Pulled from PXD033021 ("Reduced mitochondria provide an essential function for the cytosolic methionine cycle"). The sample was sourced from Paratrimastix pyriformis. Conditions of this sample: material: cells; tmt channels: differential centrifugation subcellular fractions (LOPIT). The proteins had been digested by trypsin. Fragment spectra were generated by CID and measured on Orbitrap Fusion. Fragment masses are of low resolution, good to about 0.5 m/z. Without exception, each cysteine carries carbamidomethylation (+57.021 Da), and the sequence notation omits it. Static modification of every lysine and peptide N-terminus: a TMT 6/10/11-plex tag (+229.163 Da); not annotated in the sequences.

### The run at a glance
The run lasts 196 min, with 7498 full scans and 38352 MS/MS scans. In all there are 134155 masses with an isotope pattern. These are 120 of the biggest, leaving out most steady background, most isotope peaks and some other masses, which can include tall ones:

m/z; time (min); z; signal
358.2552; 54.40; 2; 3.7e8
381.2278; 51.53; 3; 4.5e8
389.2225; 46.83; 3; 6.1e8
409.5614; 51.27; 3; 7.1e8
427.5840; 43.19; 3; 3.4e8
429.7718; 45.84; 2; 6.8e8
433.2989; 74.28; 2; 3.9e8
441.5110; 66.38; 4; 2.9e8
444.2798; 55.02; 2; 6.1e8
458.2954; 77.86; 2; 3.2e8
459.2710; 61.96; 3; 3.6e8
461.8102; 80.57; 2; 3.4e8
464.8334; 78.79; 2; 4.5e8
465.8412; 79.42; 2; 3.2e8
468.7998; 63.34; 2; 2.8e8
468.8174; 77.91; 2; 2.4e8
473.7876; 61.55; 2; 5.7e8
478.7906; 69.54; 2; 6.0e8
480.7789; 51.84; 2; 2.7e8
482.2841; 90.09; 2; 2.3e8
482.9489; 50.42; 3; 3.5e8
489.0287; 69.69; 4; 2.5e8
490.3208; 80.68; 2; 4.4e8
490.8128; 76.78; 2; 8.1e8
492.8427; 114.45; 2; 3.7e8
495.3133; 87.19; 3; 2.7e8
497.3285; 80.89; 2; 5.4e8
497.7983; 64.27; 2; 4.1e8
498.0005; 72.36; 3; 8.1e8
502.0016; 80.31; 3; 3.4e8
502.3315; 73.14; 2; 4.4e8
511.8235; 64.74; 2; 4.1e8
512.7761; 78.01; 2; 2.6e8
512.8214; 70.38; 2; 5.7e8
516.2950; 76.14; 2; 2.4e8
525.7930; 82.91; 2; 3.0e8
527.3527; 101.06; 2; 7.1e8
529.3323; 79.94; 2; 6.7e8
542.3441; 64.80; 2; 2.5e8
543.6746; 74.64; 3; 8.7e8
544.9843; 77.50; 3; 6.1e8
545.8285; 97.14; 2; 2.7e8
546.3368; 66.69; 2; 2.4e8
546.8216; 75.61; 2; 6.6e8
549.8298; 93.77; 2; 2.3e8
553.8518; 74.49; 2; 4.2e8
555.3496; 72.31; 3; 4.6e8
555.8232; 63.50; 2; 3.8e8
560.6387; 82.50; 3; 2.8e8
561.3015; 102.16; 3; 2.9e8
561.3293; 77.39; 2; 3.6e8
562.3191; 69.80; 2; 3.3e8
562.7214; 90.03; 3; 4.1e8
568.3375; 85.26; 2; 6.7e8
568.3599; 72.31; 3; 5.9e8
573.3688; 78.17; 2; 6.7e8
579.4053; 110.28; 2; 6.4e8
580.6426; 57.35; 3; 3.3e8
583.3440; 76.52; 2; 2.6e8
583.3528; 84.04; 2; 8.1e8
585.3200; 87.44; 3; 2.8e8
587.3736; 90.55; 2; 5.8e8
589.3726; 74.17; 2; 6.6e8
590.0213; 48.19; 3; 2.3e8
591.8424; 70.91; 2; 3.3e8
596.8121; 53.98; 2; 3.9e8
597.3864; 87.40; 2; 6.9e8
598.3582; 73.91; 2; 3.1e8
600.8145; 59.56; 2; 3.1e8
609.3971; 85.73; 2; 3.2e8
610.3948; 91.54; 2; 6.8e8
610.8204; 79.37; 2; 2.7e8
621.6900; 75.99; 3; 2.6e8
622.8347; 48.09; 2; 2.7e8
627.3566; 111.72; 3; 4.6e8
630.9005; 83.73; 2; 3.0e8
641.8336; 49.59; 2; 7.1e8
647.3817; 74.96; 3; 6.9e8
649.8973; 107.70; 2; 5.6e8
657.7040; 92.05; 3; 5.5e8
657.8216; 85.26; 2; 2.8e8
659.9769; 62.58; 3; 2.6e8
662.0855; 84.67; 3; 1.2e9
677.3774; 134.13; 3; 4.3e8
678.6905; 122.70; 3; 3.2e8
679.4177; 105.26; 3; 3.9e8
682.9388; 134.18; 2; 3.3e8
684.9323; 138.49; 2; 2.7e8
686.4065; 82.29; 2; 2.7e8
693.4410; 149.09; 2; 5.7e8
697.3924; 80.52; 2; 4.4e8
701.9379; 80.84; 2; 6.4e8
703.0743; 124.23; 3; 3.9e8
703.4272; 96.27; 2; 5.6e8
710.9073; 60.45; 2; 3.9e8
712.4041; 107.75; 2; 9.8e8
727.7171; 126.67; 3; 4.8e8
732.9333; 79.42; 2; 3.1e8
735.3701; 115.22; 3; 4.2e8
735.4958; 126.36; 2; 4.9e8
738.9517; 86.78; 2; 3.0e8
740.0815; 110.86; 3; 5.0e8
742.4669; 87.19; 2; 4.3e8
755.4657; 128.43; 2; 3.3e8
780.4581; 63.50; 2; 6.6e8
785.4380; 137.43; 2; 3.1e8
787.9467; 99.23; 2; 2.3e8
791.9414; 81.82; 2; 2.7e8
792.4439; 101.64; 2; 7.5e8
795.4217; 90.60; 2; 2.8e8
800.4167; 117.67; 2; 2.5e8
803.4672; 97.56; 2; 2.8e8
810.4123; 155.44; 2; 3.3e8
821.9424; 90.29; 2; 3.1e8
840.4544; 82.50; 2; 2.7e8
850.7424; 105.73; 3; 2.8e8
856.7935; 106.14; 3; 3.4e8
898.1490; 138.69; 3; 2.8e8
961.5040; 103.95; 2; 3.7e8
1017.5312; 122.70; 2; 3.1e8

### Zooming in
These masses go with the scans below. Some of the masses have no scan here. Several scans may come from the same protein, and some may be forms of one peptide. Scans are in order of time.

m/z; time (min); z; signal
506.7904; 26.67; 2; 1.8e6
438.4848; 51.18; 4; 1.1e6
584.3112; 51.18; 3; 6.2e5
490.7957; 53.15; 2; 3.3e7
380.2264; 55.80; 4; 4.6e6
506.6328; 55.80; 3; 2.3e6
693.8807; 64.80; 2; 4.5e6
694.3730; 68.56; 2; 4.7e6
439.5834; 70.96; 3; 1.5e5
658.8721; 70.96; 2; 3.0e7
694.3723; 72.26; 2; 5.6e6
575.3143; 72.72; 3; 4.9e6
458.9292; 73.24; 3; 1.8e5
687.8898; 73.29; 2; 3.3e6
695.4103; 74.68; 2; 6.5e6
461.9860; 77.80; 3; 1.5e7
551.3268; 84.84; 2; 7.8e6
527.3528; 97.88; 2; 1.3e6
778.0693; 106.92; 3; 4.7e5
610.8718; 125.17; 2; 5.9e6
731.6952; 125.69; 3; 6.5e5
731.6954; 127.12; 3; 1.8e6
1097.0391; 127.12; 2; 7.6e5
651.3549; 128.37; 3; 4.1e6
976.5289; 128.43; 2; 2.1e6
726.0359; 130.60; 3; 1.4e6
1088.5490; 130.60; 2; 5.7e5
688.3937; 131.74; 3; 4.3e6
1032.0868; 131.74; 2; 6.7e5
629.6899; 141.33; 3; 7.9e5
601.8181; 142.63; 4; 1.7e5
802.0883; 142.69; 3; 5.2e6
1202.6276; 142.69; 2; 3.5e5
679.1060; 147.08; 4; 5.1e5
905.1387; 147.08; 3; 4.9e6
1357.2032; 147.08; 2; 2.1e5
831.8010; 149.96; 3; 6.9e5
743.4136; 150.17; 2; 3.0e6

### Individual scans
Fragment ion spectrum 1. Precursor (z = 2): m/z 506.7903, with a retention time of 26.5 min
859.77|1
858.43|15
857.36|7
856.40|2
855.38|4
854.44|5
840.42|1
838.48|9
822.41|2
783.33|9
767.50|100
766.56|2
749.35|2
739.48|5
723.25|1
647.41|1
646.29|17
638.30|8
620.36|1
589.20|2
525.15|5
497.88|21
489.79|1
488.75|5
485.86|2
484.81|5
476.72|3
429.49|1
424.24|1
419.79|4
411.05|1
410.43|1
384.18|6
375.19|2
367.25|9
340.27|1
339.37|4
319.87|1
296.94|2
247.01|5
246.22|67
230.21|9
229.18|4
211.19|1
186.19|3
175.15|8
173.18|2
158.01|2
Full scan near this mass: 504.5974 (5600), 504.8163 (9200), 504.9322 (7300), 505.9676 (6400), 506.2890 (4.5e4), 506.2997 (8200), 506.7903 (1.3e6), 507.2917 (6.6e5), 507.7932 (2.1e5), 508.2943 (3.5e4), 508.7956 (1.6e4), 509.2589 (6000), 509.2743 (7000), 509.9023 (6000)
Peak identities:
175.15 y1 +R
246.22 y2 +A
646.29 y6
367.25 b1 +H
525.15 b3 +GT
638.30 b4 +I
767.50 b5 +E
838.48 b6 +A
158.01 y1-17
229.18 y2-17
339.37 a1
739.48 a5
497.88 prec-18^2
647.41 y6 M+1
Putative IDs: {"HGTIEAR": "very high, 99%"}
Protein: Ribosomal protein L19 (PAPYR_10548, A0ABQ8U7J0)

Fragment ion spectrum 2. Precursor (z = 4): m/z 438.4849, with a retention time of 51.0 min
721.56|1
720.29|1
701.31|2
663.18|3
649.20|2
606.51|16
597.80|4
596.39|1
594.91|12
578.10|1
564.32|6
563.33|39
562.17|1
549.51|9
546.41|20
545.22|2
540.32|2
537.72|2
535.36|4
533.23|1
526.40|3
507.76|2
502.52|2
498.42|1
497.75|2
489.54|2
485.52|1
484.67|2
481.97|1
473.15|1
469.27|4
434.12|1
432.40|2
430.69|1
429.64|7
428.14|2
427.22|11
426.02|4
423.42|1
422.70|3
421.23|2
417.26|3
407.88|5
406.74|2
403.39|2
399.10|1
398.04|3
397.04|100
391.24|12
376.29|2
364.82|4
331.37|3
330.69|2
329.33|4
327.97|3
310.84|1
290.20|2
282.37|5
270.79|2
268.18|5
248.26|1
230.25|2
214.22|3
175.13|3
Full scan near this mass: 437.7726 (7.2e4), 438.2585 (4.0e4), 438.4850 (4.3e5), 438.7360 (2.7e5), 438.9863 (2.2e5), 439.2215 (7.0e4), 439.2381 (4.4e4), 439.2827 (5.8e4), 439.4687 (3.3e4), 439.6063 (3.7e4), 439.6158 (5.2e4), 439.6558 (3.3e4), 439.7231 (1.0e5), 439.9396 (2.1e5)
Peak identities:
175.13 y1 +R
290.20 y2 +D
427.22 y3 +H
497.75 y9^2
546.41 y10^2 +P
594.91 y11^2 +P
397.04 y11^3
329.33 b1 +V
563.33 b3 +PH
330.69 b4^2 +P
549.51 b9^2
606.51 b10^2 +N
535.36 a3
391.24 y11-18^3 or y11-17^3
428.14 y3 M+1
564.32 b3 M+1
Putative IDs: {"VPHPPGPGENLHDR": "very high, 99%"}
Protein: Transmembrane protein (PAPYR_1683, A0ABQ8US67)

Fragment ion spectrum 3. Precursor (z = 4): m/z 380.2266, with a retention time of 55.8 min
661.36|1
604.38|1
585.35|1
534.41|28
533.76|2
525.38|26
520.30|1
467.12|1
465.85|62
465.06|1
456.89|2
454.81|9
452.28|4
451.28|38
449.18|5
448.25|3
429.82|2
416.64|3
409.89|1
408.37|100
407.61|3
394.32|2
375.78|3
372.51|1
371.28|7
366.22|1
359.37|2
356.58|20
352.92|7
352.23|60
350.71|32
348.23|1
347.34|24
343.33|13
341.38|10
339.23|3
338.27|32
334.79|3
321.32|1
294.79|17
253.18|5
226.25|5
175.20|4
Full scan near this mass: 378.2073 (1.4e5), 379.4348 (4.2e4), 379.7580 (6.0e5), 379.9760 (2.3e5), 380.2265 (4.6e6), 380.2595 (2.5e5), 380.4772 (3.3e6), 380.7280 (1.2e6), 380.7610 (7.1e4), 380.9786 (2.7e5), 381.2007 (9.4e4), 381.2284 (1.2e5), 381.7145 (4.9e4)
Peak identities:
175.20 y1 +R
338.27 y2 +Y
451.28 y3 +L
226.25 y3^2
294.79 y4^2 +H
352.23 y5^2 +N(+0.98)
408.37 b3^2 +KLD
465.85 b4^2 +N(+0.98)
534.41 b5^2 +H
356.58 b5^3
525.38 b5-18^2
350.71 b2^2 or b5-18^3
452.28 y3 M+1
Putative IDs: {"KLDN(+0.98)HLYR": "high, 95%"}
Protein: Ribosomal protein L19 (PAPYR_10548, A0ABQ8U7J0)

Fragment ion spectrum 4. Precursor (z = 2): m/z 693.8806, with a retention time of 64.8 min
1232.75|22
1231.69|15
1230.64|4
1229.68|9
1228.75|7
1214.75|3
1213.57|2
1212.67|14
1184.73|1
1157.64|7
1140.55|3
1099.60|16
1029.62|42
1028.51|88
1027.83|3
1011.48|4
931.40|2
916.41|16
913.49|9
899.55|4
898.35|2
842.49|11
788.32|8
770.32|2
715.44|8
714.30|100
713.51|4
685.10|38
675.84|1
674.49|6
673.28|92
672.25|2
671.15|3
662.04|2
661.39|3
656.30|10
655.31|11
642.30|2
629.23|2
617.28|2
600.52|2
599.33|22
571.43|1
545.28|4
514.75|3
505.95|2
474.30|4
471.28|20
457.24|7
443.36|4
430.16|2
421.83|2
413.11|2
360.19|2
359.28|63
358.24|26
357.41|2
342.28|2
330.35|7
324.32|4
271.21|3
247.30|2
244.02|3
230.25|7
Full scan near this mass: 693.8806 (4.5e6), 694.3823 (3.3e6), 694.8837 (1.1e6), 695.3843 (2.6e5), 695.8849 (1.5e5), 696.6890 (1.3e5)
Peak identities:
359.28 y3 +ALR
474.30 y4 +D
545.28 y5 +A
673.28 y6 +Q
788.32 y7 +D
916.41 y8 +Q
358.24 b1 +Q
471.28 b2 +I
599.33 b3 +Q
714.30 b4 +D
842.49 b5 +Q
913.49 b6 +A
1028.51 b7 +D
1099.60 b8 +A
1212.67 b9 +L
271.21 y2-17
342.28 y3-17
457.24 y4-17
655.31 y6-18
330.35 a1
443.36 a2
685.10 prec-18^2
360.19 y3 M+1
600.52 b3 M+1
715.44 b4 M+1
1213.57 b9 M+1
Putative IDs: {"QIQDQADALR": "very high, 99%"}
Protein: Ribosomal protein L19 (PAPYR_10548, A0ABQ8U7J0)

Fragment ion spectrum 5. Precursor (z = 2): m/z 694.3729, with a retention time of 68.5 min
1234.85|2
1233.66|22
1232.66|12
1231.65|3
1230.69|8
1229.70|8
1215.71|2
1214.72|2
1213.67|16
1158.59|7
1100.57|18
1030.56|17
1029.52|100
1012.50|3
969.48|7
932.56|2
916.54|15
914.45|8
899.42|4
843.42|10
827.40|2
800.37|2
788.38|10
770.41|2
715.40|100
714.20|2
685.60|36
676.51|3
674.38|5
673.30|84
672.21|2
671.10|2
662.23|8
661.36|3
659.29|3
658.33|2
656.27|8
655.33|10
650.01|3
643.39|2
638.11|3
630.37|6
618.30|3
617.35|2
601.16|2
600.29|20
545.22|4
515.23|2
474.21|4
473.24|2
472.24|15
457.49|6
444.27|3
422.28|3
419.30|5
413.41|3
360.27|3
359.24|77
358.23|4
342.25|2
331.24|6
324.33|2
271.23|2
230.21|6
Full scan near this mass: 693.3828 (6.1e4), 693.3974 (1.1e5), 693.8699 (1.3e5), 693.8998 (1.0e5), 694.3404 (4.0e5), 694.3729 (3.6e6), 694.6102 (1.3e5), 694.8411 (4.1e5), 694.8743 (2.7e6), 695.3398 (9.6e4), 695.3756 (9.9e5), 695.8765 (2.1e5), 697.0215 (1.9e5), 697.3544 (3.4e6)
Peak identities:
474.21 y4
545.22 y5 +A
673.30 y6 +Q
788.38 y7 +D
916.54 y8 +Q
1029.52 y9 +I
515.23 y9^2
472.24 b2 +Q(+0.98)I
600.29 b3 +Q
715.40 b4 +D
843.42 b5 +Q
914.45 b6 +A
1100.57 b8 +DA
1213.67 b9 +L
271.23 y2-17
342.25 y3-17
655.33 y6-18
770.41 y7-18
899.42 y8-17
331.24 a1
444.27 a2
359.24 y3 or b1
685.60 prec-18^2
473.24 b2 M+1
601.16 b3 M+1
674.38 y6 M+1
1030.56 y9 M+1
1214.72 b9 M+1
Putative IDs: {"Q(+0.98)IQDQADALR": "very low, 20%", "QIQ(+0.98)DQADALR": "very low, 10%", "none of these": "moderate, 70%"}
Protein: Ribosomal protein L19 (PAPYR_10548, A0ABQ8U7J0), if the peptide is right

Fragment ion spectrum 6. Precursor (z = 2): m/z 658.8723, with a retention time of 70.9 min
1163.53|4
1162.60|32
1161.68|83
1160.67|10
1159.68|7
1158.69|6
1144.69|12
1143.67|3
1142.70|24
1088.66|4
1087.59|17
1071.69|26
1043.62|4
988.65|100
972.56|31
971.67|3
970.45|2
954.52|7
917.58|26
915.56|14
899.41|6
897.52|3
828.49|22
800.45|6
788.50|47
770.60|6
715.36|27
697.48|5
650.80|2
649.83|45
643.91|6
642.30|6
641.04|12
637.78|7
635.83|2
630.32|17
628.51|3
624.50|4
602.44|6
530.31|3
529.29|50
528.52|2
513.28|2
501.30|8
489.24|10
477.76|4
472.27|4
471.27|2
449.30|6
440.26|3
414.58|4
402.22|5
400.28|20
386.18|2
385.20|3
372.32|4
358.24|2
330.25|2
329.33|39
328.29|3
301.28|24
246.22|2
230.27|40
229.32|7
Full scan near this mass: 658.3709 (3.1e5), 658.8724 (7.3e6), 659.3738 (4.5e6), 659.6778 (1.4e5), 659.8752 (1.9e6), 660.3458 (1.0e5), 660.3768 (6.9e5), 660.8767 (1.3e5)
Peak identities:
246.22 y2 +AR
402.22 y4 +GV
489.24 y5 +S
602.44 y6 +L
788.50 y8 +EG
917.58 y9 +E
988.65 y10 +A
329.33 b1 +V
400.28 b2 +A
529.29 b3 +E
715.36 b5 +EG
828.49 b6 +L
915.56 b7 +S
972.56 b8 +G
1071.69 b9 +V
1142.70 b10 +A
328.29 y3-17
385.20 y4-17
471.27 y5-18
472.27 y5-17
899.41 y9-18
970.45 y10-18
697.48 b5-18
897.52 b7-18
954.52 b8-18
301.28 a1
372.32 a2
501.30 a3
630.32 a4
1043.62 a9
649.83 prec-18^2
530.31 b3 M+1
1143.67 b10 M+1
Putative IDs: {"VAEEGLSGVAR": "very high, 99%"}
Protein: Highly reducing polyketide synthase sdnO (PAPYR_8743, A0ABQ8UFG9)

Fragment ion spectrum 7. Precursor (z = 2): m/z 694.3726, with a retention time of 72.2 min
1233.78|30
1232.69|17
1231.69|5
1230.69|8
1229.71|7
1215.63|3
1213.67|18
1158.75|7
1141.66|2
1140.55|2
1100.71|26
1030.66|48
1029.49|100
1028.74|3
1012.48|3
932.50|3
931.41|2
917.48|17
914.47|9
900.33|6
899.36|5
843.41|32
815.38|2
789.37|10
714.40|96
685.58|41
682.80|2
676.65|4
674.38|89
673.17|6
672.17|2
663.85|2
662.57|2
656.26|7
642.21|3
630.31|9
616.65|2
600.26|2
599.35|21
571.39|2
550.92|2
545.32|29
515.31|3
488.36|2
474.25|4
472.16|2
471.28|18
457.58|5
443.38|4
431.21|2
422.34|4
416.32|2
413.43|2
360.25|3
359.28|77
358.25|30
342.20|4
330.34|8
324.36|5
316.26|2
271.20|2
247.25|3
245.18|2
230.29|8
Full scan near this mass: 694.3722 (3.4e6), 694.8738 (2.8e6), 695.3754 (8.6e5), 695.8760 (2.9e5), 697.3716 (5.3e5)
Compared with scan 4, the neutral mass is about 0.98 Da heavier. Shared peaks include scan 4's b1, b2, b3, b4, y3, y4 and y5.
Peak identities:
359.28 y3 +ALR
474.25 y4 +D
545.32 y5 +A
674.38 y6 +Q(+0.98)
789.37 y7 +D
917.48 y8 +Q
358.25 b1 +Q
471.28 b2 +I
599.35 b3 +Q
714.40 b4 +D
843.41 b5 +Q(+0.98)
914.47 b6 +A
1029.49 b7 +D
1100.71 b8 +A
1213.67 b9 +L
271.20 y2-17
342.20 y3-17
656.26 y6-18
899.36 y8-18
900.33 y8-17
330.34 a1
443.38 a2
571.39 a3
815.38 a5
685.58 prec-18^2
360.25 y3 M+1
472.16 b2 M+1
600.26 b3 M+1
Putative IDs: {"QIQDQ(+0.98)ADALR": "very high, 99%"}
Protein: Ribosomal protein L19 (PAPYR_10548, A0ABQ8U7J0)

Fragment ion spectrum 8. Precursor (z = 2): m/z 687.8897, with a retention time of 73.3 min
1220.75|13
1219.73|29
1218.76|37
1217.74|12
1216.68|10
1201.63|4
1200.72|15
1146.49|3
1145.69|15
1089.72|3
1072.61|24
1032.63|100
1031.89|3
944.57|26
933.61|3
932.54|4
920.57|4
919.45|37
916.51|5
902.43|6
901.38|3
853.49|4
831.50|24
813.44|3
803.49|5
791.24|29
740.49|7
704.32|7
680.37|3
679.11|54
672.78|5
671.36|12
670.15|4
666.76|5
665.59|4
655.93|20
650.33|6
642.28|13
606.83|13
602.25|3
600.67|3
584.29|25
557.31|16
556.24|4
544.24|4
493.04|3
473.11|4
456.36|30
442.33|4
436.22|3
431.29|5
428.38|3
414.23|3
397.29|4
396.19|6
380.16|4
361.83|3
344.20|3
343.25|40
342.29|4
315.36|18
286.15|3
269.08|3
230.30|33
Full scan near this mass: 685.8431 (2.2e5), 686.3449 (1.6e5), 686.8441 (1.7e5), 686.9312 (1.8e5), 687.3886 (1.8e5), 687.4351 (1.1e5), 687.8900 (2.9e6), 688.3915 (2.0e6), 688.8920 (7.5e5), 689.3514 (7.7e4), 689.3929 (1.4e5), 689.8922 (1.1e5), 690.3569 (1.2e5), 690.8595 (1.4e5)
Peak identities:
431.29 y3 +QQR
544.24 y4 +I
704.32 y5 +C
791.24 y6 +S
396.19 y6^2
919.45 y7 +Q
1032.63 y8 +L
343.25 b1 +I
456.36 b2 +L
584.29 b3 +Q
671.36 b4 +S
831.50 b5 +C
944.57 b6 +I
1072.61 b7 +Q
1200.72 b8 +Q
286.15 y2-17
414.23 y3-17
901.38 y7-18
902.43 y7-17
813.44 b5-18
315.36 a1
428.38 a2
803.49 a5
916.51 a6
679.11 prec-18^2
920.57 y7 M+1
1201.63 b8 M+1
Putative IDs: {"ILQSCIQQR": "very high, 99%"}
Protein: Ribosomal protein L19 (PAPYR_10548, A0ABQ8U7J0)

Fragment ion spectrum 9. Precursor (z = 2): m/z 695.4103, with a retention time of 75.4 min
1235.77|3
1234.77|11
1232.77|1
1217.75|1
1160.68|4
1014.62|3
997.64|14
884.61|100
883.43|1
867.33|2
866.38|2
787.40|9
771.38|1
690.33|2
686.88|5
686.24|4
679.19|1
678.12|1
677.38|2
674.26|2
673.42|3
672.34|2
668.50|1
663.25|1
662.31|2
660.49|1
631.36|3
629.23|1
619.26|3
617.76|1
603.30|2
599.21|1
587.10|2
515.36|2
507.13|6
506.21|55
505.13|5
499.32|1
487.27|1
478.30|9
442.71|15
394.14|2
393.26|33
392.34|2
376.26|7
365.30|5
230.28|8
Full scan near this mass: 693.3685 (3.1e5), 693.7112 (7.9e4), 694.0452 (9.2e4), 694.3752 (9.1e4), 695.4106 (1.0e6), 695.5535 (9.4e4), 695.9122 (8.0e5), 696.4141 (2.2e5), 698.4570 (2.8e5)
Peak identities:
376.26 y1 +K
505.13 y2 +E
619.26 y3 +N
787.40 y5 +PA
884.61 y6 +P
442.71 y6^2
997.64 y7 +L
393.26 b1 +Y
506.21 b2 +L
1014.62 b7
673.42 y4-17
866.38 y6-18
365.30 a1
478.30 a2
394.14 b1 M+1
507.13 b2 M+1
Putative IDs: {"YLPPANEK": "very high, 99%"}
Protein: Highly reducing polyketide synthase sdnO (PAPYR_8743, A0ABQ8UFG9)

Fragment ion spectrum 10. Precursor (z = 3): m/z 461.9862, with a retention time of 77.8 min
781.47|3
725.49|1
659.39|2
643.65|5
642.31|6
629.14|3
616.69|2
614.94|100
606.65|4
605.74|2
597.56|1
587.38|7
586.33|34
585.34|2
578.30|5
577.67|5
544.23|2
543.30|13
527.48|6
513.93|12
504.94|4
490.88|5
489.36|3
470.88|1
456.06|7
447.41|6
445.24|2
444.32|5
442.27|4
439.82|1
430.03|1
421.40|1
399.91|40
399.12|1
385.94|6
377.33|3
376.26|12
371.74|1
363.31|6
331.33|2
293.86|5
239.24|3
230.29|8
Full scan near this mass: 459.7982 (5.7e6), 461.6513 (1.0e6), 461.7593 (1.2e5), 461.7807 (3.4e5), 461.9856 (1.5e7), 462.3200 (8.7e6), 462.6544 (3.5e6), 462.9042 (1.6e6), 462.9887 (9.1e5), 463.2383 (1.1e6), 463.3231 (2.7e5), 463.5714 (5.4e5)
Peak identities:
376.26 y1 +K
489.36 y2 +L
586.33 y3 +P
527.48 y7^2
331.33 b1 +T
444.32 b2 +L
543.30 b3 +V
642.31 b4 +V
399.91 b5^2 +R
504.94 b7^2 +PL
781.47 b5-17
377.33 y1 M+1
445.24 b2 M+1
544.23 b3 M+1
587.38 y3 M+1
Putative IDs: {"TLVVRPLK": "very high, 99%"}
Protein: Highly reducing polyketide synthase sdnO (PAPYR_8743, A0ABQ8UFG9)

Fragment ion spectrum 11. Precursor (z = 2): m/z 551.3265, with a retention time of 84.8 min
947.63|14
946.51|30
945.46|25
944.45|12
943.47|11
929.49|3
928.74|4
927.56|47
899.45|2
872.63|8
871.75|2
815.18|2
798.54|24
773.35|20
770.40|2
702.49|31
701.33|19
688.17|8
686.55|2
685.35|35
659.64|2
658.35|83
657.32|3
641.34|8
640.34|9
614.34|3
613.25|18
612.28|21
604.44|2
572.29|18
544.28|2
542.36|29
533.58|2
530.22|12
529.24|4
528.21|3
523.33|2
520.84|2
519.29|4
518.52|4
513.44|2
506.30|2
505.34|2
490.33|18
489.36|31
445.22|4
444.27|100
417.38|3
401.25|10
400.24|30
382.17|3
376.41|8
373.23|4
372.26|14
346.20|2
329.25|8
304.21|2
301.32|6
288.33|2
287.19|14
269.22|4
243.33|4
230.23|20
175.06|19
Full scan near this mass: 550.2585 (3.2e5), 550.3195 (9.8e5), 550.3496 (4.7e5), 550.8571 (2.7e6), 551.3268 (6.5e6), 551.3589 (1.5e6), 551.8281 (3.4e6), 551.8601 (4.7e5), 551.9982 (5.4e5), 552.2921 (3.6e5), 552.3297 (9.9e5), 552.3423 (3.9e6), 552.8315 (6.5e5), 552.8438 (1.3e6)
Peak identities:
175.06 y1 +R
304.21 y2 +E
530.22 y4 +IL
658.35 y5 +Q
773.35 y6 +D
329.25 b1 +V
444.27 b2 +D
572.29 b3 +Q
685.35 b4 +I
798.54 b5 +L
927.56 b6 +E
287.19 y2-17
400.24 y3-17
640.34 y5-18
301.32 a1
544.28 a3
542.36 prec-18^2
401.25 y3-17 M+1
445.22 b2 M+1
928.74 b6 M+1
Putative IDs: {"VDQILER": "high, 95%"}
Protein: Ribosomal protein L19 (PAPYR_10548, A0ABQ8U7J0)

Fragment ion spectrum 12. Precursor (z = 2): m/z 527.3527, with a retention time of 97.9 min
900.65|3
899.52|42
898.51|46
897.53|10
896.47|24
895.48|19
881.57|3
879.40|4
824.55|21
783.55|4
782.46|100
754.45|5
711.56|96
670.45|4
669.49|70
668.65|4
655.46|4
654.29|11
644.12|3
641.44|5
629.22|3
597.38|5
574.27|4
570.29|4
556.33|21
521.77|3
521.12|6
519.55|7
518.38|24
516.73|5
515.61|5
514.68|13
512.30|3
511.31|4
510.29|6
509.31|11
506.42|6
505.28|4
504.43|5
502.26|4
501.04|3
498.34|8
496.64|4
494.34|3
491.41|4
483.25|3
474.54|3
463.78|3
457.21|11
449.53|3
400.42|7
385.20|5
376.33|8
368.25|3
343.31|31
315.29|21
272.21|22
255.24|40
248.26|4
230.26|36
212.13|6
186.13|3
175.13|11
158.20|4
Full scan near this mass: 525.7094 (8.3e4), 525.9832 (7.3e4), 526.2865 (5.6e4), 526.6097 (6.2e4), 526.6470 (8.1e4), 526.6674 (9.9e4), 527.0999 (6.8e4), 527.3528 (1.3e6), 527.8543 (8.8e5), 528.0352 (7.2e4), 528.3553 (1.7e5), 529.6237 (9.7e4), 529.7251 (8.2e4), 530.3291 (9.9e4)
Peak identities:
175.13 y1 +R
272.21 y2 +P
385.20 y3 +I
498.34 y4 +L
597.38 y5 +V
654.29 y6 +G
711.56 y7 +G
343.31 b1 +I
400.42 b2 +G
457.21 b3 +G
556.33 b4 +V
669.49 b5 +L
782.46 b6 +I
158.20 y1-17
368.25 y3-17
315.29 a1
518.38 prec-18^2
655.46 y6 M+1
670.45 b5 M+1
783.55 b6 M+1
Putative IDs: {"IGGVLIPR": "very high, 99%"}
Protein: Ribosomal protein L19 (PAPYR_10548, A0ABQ8U7J0)

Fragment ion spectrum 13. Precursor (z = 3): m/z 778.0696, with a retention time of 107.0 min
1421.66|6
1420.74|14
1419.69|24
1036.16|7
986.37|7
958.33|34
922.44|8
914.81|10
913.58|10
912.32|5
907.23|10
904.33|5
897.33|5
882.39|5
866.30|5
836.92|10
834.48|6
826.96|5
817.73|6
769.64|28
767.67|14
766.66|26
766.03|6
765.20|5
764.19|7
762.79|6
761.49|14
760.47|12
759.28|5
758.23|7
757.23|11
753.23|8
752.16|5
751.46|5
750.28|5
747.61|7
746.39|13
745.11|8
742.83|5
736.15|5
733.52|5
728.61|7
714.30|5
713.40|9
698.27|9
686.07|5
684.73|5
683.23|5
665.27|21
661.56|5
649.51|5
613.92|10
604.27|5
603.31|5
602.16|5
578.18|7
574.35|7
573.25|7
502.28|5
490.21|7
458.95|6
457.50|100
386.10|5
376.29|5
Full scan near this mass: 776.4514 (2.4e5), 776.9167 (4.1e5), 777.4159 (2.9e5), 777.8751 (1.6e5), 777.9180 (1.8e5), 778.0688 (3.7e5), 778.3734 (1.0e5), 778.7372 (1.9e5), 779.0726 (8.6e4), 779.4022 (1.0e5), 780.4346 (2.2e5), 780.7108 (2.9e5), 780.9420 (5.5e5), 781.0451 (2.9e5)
Peak identities:
376.29 y3 +NSR
578.18 y5 +MA
665.27 y6 +S
907.23 y8 +EI
1419.69 y13
913.58 b5
457.50 b5^2
613.92 b8^2 +PSE
649.51 b9^2 +A
713.40 b10^2 +Q
834.48 b12^2 +EI
1036.16 b16^2
760.47 y7-18
761.49 y7-17
1420.74 y13 M+1
Putative IDs: {"RIWLDPSEAQEISMANSR": "very high, 99%"}
Protein: Ribosomal protein L19 (PAPYR_10548, A0ABQ8U7J0)

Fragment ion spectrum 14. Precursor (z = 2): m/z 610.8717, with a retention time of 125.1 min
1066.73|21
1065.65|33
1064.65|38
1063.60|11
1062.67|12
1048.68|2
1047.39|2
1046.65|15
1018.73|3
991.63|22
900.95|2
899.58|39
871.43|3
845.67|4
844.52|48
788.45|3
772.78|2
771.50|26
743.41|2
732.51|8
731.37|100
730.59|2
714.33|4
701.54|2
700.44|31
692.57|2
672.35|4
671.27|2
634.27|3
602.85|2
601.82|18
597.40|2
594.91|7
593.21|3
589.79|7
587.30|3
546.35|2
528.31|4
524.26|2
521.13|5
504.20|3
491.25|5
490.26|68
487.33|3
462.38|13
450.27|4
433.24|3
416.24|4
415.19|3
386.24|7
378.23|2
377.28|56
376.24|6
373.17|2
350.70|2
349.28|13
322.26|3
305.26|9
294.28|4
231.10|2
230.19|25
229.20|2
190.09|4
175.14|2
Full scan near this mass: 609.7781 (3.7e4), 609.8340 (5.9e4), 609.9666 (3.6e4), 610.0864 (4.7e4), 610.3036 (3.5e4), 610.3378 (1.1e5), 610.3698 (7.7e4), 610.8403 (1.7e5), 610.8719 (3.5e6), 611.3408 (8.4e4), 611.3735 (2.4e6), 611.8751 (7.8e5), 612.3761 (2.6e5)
Peak identities:
175.14 y1 +R
322.26 y2 +F
450.27 y3 +Q
731.37 y6 +PLA
844.52 y7 +L
377.28 b1 +F
490.26 b2 +L
587.30 b3 +P
700.44 b4 +L
771.50 b5 +A
899.58 b6 +Q
1046.65 b7 +F
305.26 y2-17
433.24 y3-17
504.20 y4-17
714.33 y6-17
349.28 a1
462.38 a2
1018.73 a7
601.82 prec-18^2
378.23 b1 M+1
491.25 b2 M+1
701.54 b4 M+1
732.51 y6 M+1
845.67 y7 M+1
Putative IDs: {"FLPLAQFR": "very high, 99%"}
Protein: Ribosomal protein L19 (PAPYR_10548, A0ABQ8U7J0)

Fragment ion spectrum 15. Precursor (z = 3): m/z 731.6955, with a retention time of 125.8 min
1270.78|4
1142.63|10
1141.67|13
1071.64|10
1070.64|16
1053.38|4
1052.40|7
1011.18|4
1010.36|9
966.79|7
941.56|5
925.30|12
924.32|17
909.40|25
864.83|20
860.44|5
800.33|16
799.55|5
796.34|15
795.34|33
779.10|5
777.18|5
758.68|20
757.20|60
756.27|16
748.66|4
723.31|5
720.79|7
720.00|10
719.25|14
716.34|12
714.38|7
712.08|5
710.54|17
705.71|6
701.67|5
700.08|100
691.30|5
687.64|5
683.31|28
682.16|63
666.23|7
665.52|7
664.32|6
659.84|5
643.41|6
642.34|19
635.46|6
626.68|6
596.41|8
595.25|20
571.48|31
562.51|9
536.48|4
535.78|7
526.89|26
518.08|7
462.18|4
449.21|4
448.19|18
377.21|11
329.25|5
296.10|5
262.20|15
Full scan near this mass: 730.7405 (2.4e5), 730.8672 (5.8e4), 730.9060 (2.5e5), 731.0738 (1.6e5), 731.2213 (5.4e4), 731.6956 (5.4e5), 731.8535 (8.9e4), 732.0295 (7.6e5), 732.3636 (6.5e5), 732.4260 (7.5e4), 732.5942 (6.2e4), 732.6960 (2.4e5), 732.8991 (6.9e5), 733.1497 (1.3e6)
Peak identities:
262.20 y2 +SR
377.21 y3 +N(+0.98)
448.19 y4 +A
595.25 y5 +M(+15.99)
682.16 y6 +S
795.34 y7 +I
924.32 y8 +E
1052.40 y9 +Q
526.89 y9^2
719.25 y13^2
642.34 b3 +IWL
757.20 b4 +D
941.56 b6 +PS
1070.64 b7 +E
1141.67 b8 +A
571.48 b8^2
635.46 b9^2 +Q
700.08 b10^2 +E
756.27 b11^2 +I
800.33 b12^2 +S
909.40 b14^2 +M(+15.99)A
1010.36 b16^2 +N(+0.98)S
664.32 y6-18
562.51 y10^2 or b8-18^2
449.21 y4 M+1
596.41 y5 M+1
643.41 b3 M+1
683.31 y6 M+1
796.34 y7 M+1
925.30 y8 M+1
1053.38 y9 M+1
1071.64 b7 M+1
1142.63 b8 M+1
Putative IDs: {"IWLDPSEAQEISM(+15.99)AN(+0.98)SR": "very high, 98%"}
Protein: Ribosomal protein L19 (PAPYR_10548, A0ABQ8U7J0)

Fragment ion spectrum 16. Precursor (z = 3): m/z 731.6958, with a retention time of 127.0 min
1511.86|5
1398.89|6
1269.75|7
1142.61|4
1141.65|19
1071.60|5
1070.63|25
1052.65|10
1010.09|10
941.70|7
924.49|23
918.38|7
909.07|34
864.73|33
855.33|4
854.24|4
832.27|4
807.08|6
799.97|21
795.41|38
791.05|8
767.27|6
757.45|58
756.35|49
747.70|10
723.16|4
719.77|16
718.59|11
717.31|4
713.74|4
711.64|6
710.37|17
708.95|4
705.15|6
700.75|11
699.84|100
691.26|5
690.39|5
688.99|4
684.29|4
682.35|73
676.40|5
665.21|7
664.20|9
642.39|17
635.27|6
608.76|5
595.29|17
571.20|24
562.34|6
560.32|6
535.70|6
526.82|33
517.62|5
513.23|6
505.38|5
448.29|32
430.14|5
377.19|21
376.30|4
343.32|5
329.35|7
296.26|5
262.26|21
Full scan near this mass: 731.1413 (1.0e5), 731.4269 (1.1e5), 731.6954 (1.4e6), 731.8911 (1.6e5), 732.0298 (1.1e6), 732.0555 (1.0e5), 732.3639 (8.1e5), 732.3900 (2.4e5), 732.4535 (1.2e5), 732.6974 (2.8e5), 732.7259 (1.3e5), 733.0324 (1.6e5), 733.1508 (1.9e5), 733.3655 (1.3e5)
Same precursor as scan 15. Shared peaks include scan 15's y2, y3, y4, y5, y6, y7, y8 and y9^2.
Peak identities:
262.26 y2 +SR
377.19 y3 +N(+0.98)
448.29 y4 +A
595.29 y5 +M(+15.99)
682.35 y6 +S
795.41 y7 +I
924.49 y8 +E
526.82 y9^2 +Q
718.59 y13^2
343.32 b1 +I
642.39 b3 +WL
757.45 b4 +D
941.70 b6 +PS
1070.63 b7 +E
1141.65 b8 +A
571.20 b8^2
1269.75 b9 +Q
1398.89 b10 +E
699.84 b10^2
1511.86 b11 +I
756.35 b11^2
799.97 b12^2 +S
909.07 b14^2 +M(+15.99)A
1010.09 b16^2 +N(+0.98)S
747.70 b11-18^2
791.05 b12-18^2
864.73 b13-18^2
1052.65 b7-18 or y9
1071.60 b7 M+1
1142.61 b8 M+1
Putative IDs: {"IWLDPSEAQEISM(+15.99)AN(+0.98)SR": "high, 95%"}
Protein: Ribosomal protein L19 (PAPYR_10548, A0ABQ8U7J0)

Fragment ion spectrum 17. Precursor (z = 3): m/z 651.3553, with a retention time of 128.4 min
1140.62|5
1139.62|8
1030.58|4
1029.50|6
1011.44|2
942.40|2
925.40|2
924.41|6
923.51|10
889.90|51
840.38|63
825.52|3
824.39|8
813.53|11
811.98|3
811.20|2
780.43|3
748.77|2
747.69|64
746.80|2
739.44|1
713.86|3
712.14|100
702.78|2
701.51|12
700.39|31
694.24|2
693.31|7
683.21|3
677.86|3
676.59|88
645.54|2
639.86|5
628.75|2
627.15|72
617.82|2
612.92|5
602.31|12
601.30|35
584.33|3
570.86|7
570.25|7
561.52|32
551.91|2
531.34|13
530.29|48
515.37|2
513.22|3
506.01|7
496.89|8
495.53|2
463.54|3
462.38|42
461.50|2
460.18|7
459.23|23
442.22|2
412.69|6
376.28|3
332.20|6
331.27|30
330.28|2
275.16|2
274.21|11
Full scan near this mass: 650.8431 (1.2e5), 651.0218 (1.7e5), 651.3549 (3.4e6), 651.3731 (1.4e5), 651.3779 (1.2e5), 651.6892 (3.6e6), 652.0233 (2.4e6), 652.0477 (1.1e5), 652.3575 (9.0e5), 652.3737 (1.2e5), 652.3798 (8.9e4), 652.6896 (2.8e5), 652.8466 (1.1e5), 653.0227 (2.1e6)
Peak identities:
274.21 y2 +VR
331.27 y3 +G
459.23 y4 +Q
530.29 y5 +A
601.30 y6 +A
700.39 y7 +V
813.53 y8 +I
1029.50 y10 +SE
693.31 b4
824.39 b5 +M
923.51 b6 +V
462.38 b6^2
1139.62 b8 +SE
570.25 b8^2
627.15 b9^2 +I
676.59 b10^2 +V
712.14 b11^2 +A
747.69 b12^2 +A
840.38 b14^2 +QG
889.90 b15^2 +V
442.22 y4-17
584.33 y6-17
561.52 b8-18^2
617.82 b9-18^2
460.18 y4 M+1
531.34 y5 M+1
602.31 y6 M+1
694.24 b4 M+1
701.51 y7 M+1
825.52 b5 M+1
924.41 b6 M+1
1030.58 y10 M+1
1140.62 b8 M+1
Putative IDs: {"AYTQMVSEIVAAQGVR": "very high, 99%"}
Protein: Ribosomal protein L19 (PAPYR_10548, A0ABQ8U7J0)

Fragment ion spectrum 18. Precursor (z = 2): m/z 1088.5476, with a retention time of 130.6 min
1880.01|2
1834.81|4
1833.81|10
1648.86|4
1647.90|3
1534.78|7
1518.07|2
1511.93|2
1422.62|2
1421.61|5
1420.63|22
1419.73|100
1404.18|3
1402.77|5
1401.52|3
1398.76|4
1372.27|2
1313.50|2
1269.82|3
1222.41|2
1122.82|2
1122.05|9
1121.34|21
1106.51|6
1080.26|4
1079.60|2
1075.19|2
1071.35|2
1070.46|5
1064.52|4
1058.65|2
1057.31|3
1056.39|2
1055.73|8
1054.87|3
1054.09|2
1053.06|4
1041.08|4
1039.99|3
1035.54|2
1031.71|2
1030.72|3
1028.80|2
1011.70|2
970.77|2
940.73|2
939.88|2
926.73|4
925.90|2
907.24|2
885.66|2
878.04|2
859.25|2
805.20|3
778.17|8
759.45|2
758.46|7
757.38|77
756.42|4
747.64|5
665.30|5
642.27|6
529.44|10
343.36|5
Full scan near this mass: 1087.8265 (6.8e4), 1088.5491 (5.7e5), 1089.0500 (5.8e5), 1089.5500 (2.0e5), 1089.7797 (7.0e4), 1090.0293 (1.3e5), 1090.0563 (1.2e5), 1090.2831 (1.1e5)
Against scan 13, this peptide measures about 156.11 Da lighter. Shared peaks include scan 13's y6, y8 and y13. Moved by the same mass: scan 13's b5 to 757.38 (b4 here).
Peak identities:
665.30 y6
778.17 y7 +I
907.24 y8 +E
1106.51 y10 +AQ
1419.73 y13 +PSE
1534.78 y14 +D
1647.90 y15 +L
1833.81 y16 +W
343.36 b1 +I
529.44 b2 +W
642.27 b3 +L
757.38 b4 +D
1070.46 b7 +PSE
1269.82 b9 +AQ
1398.76 b10 +E
1511.93 b11 +I
1401.52 y13-18
758.46 b4 M+1
1071.35 b7 M+1
1420.63 y13 M+1
1648.86 y15 M+1
1834.81 y16 M+1
Putative IDs: {"IWLDPSEAQEISMANSR": "very high, 99%"}
Protein: Ribosomal protein L19 (PAPYR_10548, A0ABQ8U7J0)

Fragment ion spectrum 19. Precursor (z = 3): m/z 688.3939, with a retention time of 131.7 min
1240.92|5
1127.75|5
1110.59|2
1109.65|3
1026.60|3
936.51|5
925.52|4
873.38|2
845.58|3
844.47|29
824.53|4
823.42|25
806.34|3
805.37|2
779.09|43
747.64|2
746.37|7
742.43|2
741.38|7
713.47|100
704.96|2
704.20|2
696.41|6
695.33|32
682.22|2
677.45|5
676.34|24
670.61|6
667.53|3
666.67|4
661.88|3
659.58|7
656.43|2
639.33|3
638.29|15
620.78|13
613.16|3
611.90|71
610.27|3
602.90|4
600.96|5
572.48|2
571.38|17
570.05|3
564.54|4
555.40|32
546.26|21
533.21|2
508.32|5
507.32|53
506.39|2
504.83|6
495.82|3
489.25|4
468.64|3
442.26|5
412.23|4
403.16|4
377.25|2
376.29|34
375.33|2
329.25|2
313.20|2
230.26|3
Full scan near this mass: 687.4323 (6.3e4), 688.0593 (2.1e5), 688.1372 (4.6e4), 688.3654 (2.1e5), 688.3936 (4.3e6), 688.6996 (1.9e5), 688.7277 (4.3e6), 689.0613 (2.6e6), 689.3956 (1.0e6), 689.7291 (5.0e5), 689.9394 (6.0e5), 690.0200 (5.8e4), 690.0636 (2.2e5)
Peak identities:
376.29 y1 +K
507.32 y2 +M
638.29 y3 +M
695.33 y4 +G
823.42 y5 +Q
412.23 y5^2
936.51 y6 +L
570.05 y8^2 +TT
661.88 y10^2 +PS
329.25 b1 +V
442.26 b2 +I
571.38 b3 +E
741.38 b5 +IG
925.52 b7 +PS
1026.60 b8 +T
1127.75 b9 +T
564.54 b9^2
1240.92 b10 +L
620.78 b10^2
713.47 b12^2 +QG
779.09 b13^2 +M
844.47 b14^2 +M
1109.65 b9-18
555.40 b9-18^2
611.90 b10-18^2
676.34 b11-18^2 or b11-17^2
377.25 y1 M+1
508.32 y2 M+1
572.48 b3 M+1
639.33 y3 M+1
696.41 y4 M+1
742.43 b5 M+1
824.53 y5 M+1
1110.59 b9-18 M+1
Putative IDs: {"VIEIGPSTTLQGMMK": "very high, 99%"}
Protein: Highly reducing polyketide synthase sdnO (PAPYR_8743, A0ABQ8UFG9)

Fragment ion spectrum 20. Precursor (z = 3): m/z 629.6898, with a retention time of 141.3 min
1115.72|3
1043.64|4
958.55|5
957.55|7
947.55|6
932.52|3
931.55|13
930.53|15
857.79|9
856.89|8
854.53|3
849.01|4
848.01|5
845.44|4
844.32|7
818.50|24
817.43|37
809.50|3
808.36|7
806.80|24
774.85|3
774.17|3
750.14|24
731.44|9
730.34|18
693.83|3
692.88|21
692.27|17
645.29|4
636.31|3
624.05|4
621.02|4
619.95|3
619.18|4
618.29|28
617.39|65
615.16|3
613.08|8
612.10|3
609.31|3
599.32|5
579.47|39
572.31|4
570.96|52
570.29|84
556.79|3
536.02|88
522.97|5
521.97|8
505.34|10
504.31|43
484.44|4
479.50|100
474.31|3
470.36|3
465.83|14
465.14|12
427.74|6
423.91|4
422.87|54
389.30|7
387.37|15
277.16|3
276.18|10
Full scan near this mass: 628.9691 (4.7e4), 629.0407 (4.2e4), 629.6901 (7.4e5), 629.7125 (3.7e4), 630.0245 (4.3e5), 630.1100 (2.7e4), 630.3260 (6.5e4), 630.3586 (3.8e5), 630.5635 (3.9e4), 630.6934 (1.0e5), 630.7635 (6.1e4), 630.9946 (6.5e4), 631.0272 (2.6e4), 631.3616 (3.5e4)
Peak identities:
276.18 y2 +TR
389.30 y3 +L
504.31 y4 +D
617.39 y5 +L
730.34 y6 +L
817.43 y7 +S
930.53 y8 +L
465.83 y8^2
1043.64 y9 +L
645.29 b3 +HYD
387.37 b4^2 +Q
844.32 b5 +A
422.87 b5^2
957.55 b6 +L
479.50 b6^2
536.02 b7^2 +L
579.47 b8^2 +S
692.88 b10^2 +LL
750.14 b11^2 +D
806.80 b12^2 +L
856.89 b13^2 +T
599.32 y5-18
613.08 y11-18^2
570.29 b8-18^2
848.01 b13-18^2
505.34 y4 M+1
618.29 y5 M+1
731.44 y6 M+1
818.50 y7 M+1
845.44 b5 M+1
958.55 b6 M+1
Putative IDs: {"HYDQALLSLLDLTR": "very high, 99%"}
Protein: Ribosomal protein L19 (PAPYR_10548, A0ABQ8U7J0)

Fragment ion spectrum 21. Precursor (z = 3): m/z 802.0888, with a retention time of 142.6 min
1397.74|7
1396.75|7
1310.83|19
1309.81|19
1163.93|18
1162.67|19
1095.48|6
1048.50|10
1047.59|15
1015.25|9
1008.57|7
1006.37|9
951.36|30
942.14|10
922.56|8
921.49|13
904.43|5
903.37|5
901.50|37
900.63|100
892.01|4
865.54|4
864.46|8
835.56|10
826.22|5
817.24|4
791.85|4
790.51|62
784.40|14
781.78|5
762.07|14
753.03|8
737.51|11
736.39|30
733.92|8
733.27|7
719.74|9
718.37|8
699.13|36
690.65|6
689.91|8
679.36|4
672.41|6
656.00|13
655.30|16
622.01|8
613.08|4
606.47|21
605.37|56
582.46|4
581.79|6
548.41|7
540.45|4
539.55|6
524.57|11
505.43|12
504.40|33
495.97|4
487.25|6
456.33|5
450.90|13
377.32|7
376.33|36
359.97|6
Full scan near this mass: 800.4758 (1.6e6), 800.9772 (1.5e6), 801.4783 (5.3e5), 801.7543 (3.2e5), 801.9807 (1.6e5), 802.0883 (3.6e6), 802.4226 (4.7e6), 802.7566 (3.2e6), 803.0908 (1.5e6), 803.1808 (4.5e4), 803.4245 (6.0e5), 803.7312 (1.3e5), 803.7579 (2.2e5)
Peak identities:
376.33 y1 +K
504.40 y2 +Q
605.37 y3 +T
736.39 y4 +M
864.46 y5 +Q
921.49 y6 +G
1008.57 y7 +S
1095.48 y8 +S
548.41 y8^2
622.01 y9^2 +F
679.36 y10^2 +D
753.03 y11^2 +F
456.33 b2 +LL
672.41 b4 +SE
450.90 b6^2 +EV
1047.59 b7 +F
524.57 b7^2
1162.67 b8 +D
581.79 b8^2
1309.81 b9 +F
655.30 b9^2
1396.75 b10 +S
699.13 b10^2
951.36 b15^2
1015.25 b16^2 +Q
718.37 y4-18
689.91 b10-18^2
762.07 b12-18^2
942.14 b15-18^2
900.63 b6 or b14^2
377.32 y1 M+1
505.43 y2 M+1
606.47 y3 M+1
737.51 y4 M+1
865.54 y5 M+1
922.56 y6 M+1
1048.50 b7 M+1
1310.83 b9 M+1
1397.74 b10 M+1
Putative IDs: {"LLSEEVFDFSSGQMTQK": "very high, 99%"}
Protein: Ribosomal protein L19 (PAPYR_10548, A0ABQ8U7J0)

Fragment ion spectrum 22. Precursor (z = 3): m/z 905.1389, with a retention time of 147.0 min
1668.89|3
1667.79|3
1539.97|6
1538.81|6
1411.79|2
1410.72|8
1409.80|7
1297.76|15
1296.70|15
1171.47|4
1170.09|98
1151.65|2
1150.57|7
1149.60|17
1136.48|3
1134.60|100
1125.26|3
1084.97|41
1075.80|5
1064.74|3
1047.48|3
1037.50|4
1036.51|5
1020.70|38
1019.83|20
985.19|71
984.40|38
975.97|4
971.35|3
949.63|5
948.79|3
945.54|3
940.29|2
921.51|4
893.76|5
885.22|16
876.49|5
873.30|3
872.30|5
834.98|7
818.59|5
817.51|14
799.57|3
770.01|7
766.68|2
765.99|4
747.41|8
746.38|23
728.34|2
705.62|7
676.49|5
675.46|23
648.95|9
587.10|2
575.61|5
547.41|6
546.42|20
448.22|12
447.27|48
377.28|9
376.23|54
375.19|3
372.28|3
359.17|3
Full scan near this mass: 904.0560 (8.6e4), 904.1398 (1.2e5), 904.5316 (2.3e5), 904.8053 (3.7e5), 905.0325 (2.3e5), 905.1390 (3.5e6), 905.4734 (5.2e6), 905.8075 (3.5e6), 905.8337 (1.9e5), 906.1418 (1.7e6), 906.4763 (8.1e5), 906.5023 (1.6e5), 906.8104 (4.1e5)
Peak identities:
376.23 y1 +K
447.27 y2 +A
546.42 y3 +V
675.46 y4 +E
746.38 y5 +A
817.51 y6 +A
945.54 y7 +Q
359.17 b1 +E
921.51 b7
1036.51 b8 +D
1149.60 b9 +L
1296.70 b10 +F
648.95 b10^2
1409.80 b11 +L
705.62 b11^2
1538.81 b12 +E
770.01 b12^2
1667.79 b13 +E
885.22 b14^2 +T
984.40 b16^2 +QA
1019.83 b17^2 +A
1084.97 b18^2 +E
799.57 y6-18
1125.26 b19-18^2
377.28 y1 M+1
448.22 y2 M+1
547.41 y3 M+1
676.49 y4 M+1
747.41 y5 M+1
818.59 y6 M+1
1037.50 b8 M+1
1150.57 b9 M+1
1297.76 b10 M+1
1539.97 b12 M+1
1668.89 b13 M+1
Putative IDs: {"EFAGDTADLFLEETQAAEVAK": "very high, 99%"}
Protein: Ribosomal protein L19 (PAPYR_10548, A0ABQ8U7J0)

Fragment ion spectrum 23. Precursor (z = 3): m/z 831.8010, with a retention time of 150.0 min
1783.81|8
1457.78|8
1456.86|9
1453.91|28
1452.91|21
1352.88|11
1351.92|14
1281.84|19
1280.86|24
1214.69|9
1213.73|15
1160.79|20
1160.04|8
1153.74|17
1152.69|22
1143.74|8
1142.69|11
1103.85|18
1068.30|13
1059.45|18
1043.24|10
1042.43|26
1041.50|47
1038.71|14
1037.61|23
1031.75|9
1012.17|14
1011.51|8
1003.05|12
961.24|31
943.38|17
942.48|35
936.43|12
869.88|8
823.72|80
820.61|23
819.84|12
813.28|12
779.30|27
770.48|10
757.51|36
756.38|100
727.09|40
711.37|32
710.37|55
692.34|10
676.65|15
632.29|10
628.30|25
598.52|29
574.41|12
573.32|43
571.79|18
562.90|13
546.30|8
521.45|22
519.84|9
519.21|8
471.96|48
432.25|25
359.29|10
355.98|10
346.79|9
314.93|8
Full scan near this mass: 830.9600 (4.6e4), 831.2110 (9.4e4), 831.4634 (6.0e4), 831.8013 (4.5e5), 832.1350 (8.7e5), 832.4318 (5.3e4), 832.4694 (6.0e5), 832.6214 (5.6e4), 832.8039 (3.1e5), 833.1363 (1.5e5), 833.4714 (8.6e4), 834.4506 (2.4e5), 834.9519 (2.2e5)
Peak identities:
359.29 y3 +AIR
573.32 y5 +TL
710.37 y6 +H
355.98 y6^2
823.72 y7 +L
936.43 y8 +L
1037.61 y9 +T
519.21 y9^2
1152.69 y10 +D
676.65 y12^2 +AQ
1452.91 y13 +T
727.09 y13^2
869.88 y15^2 +WV
1031.75 y18^2 +PVQ
432.25 b2 +AM
628.30 b4 +PV
756.38 b5 +Q
942.48 b6 +W
471.96 b6^2
1041.50 b7 +V
521.45 b7^2
1142.69 b8 +T
571.79 b8^2
1213.73 b9 +A
1456.86 b11 +QD
779.30 b12^2 +T
1783.81 b14 +LL
961.24 b15^2 +H
1011.51 b16^2 +T
1068.30 b17^2 +L
1103.85 b18^2 +A
1160.04 b19^2 +I
692.34 y6-18
770.48 b12-18^2
574.41 y5 M+1
711.37 y6 M+1
757.51 b5 M+1
943.38 b6 M+1
1038.71 y9 M+1
1042.43 b7 M+1
1143.74 b8 M+1
1153.74 y10 M+1
1214.69 b9 M+1
1457.78 b11 M+1
Putative IDs: {"AMPVQWVTAQDTLLHTLAIR": "very high, 99%"}
Protein: Highly reducing polyketide synthase sdnO (PAPYR_8743, A0ABQ8UFG9)

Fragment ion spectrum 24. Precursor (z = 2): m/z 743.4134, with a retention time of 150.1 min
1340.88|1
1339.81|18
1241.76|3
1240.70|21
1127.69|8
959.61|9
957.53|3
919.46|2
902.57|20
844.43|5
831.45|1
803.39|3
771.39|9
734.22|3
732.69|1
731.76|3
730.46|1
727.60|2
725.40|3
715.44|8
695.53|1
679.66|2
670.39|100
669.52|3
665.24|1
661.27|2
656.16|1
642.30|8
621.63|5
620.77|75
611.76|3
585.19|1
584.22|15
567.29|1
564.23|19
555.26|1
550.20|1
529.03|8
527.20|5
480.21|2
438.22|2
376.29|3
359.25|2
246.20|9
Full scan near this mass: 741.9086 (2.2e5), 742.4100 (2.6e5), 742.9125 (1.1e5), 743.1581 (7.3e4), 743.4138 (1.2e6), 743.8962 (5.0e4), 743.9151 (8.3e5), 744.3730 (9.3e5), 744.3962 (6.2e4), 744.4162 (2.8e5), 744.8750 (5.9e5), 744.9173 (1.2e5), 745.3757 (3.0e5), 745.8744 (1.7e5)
Peak identities:
246.20 y2 +VQ
359.25 y3 +L
527.20 y5 +PA
584.22 y6 +G
715.44 y7 +M
844.43 y8 +E
957.53 y9 +L
642.30 b4
771.39 b5 +E
902.57 b6 +M
959.61 b7 +G
1127.69 b9 +PA
1240.70 b10 +L
1339.81 b11 +V
585.19 y6 M+1
1241.76 b10 M+1
1340.88 b11 M+1
Putative IDs: {"DAILEMGPALVQ": "very high, 99%"}
Protein: Highly reducing polyketide synthase sdnO (PAPYR_8743, A0ABQ8UFG9)

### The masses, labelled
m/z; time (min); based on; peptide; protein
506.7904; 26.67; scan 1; HGTIEAR; Ribosomal protein L19 (A0ABQ8U7J0)
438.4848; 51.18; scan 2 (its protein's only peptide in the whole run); VPHPPGPGENLHDR; Transmembrane protein (A0ABQ8US67) (rests on one peptide)
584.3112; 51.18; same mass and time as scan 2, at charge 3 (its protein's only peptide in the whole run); VPHPPGPGENLHDR; Transmembrane protein (A0ABQ8US67) (rests on one peptide)
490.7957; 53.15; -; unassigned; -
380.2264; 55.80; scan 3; KLDN(+0.98)HLYR; Ribosomal protein L19 (A0ABQ8U7J0)
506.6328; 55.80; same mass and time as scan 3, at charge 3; KLDN(+0.98)HLYR; Ribosomal protein L19 (A0ABQ8U7J0)
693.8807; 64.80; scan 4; QIQDQADALR; Ribosomal protein L19 (A0ABQ8U7J0)
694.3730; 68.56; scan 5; Q(+0.98)IQDQADALR (only a guess); Ribosomal protein L19 (A0ABQ8U7J0), if the peptide is right
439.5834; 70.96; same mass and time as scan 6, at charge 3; VAEEGLSGVAR; Highly reducing polyketide synthase sdnO (A0ABQ8UFG9)
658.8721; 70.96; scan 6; VAEEGLSGVAR; Highly reducing polyketide synthase sdnO (A0ABQ8UFG9)
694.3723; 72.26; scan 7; QIQDQ(+0.98)ADALR; Ribosomal protein L19 (A0ABQ8U7J0)
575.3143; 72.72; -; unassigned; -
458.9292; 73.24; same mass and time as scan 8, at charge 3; ILQSCIQQR; Ribosomal protein L19 (A0ABQ8U7J0)
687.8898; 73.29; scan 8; ILQSCIQQR; Ribosomal protein L19 (A0ABQ8U7J0)
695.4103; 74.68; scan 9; YLPPANEK; Highly reducing polyketide synthase sdnO (A0ABQ8UFG9)
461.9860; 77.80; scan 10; TLVVRPLK; Highly reducing polyketide synthase sdnO (A0ABQ8UFG9)
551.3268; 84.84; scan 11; VDQILER; Ribosomal protein L19 (A0ABQ8U7J0)
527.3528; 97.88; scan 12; IGGVLIPR; Ribosomal protein L19 (A0ABQ8U7J0)
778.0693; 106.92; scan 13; RIWLDPSEAQEISMANSR; Ribosomal protein L19 (A0ABQ8U7J0)
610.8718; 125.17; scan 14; FLPLAQFR; Ribosomal protein L19 (A0ABQ8U7J0)
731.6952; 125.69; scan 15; IWLDPSEAQEISM(+15.99)AN(+0.98)SR; Ribosomal protein L19 (A0ABQ8U7J0)
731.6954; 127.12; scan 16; IWLDPSEAQEISM(+15.99)AN(+0.98)SR; Ribosomal protein L19 (A0ABQ8U7J0)
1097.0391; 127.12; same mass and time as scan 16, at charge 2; IWLDPSEAQEISM(+15.99)AN(+0.98)SR; Ribosomal protein L19 (A0ABQ8U7J0)
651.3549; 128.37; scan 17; AYTQMVSEIVAAQGVR; Ribosomal protein L19 (A0ABQ8U7J0)
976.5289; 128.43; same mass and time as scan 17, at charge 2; AYTQMVSEIVAAQGVR; Ribosomal protein L19 (A0ABQ8U7J0)
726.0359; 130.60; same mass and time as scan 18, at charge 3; IWLDPSEAQEISMANSR; Ribosomal protein L19 (A0ABQ8U7J0)
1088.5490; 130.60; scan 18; IWLDPSEAQEISMANSR; Ribosomal protein L19 (A0ABQ8U7J0)
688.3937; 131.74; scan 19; VIEIGPSTTLQGMMK; Highly reducing polyketide synthase sdnO (A0ABQ8UFG9)
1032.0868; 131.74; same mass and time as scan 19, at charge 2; VIEIGPSTTLQGMMK; Highly reducing polyketide synthase sdnO (A0ABQ8UFG9)
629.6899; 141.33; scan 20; HYDQALLSLLDLTR; Ribosomal protein L19 (A0ABQ8U7J0)
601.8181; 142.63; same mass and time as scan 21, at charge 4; LLSEEVFDFSSGQMTQK; Ribosomal protein L19 (A0ABQ8U7J0)
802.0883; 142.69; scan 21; LLSEEVFDFSSGQMTQK; Ribosomal protein L19 (A0ABQ8U7J0)
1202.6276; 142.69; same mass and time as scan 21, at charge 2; LLSEEVFDFSSGQMTQK; Ribosomal protein L19 (A0ABQ8U7J0)
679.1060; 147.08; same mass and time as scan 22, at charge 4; EFAGDTADLFLEETQAAEVAK; Ribosomal protein L19 (A0ABQ8U7J0)
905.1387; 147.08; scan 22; EFAGDTADLFLEETQAAEVAK; Ribosomal protein L19 (A0ABQ8U7J0)
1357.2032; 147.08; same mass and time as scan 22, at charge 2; EFAGDTADLFLEETQAAEVAK; Ribosomal protein L19 (A0ABQ8U7J0)
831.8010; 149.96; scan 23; AMPVQWVTAQDTLLHTLAIR; Highly reducing polyketide synthase sdnO (A0ABQ8UFG9)
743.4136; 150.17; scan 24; DAILEMGPALVQ; Highly reducing polyketide synthase sdnO (A0ABQ8UFG9)

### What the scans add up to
- Scans 1, 3, 4, 7, 8, 11, 12, 13, 14, 15, 16, 17, 18, 20, 21 and 22: 13 peptides of Ribosomal protein L19 (PAPYR_10548, A0ABQ8U7J0). These scans cover residues 51-57, 70-78, 161-177, 242-249, 699-714, 1002-1022, 1181-1188, 1997-2010, 2236-2253, 2297-2303, 2329-2336 and 2369-2378 of its 2408 residues. Scan 5 may belong here too.
- Scans 6, 9, 10, 19, 23 and 24: 6 peptides of Highly reducing polyketide synthase sdnO (PAPYR_8743, A0ABQ8UFG9). These scans cover residues 3334-3341, 3405-3415, 3427-3446, 3448-3462, 3464-3471 and 3486-3497 of its 3497 residues.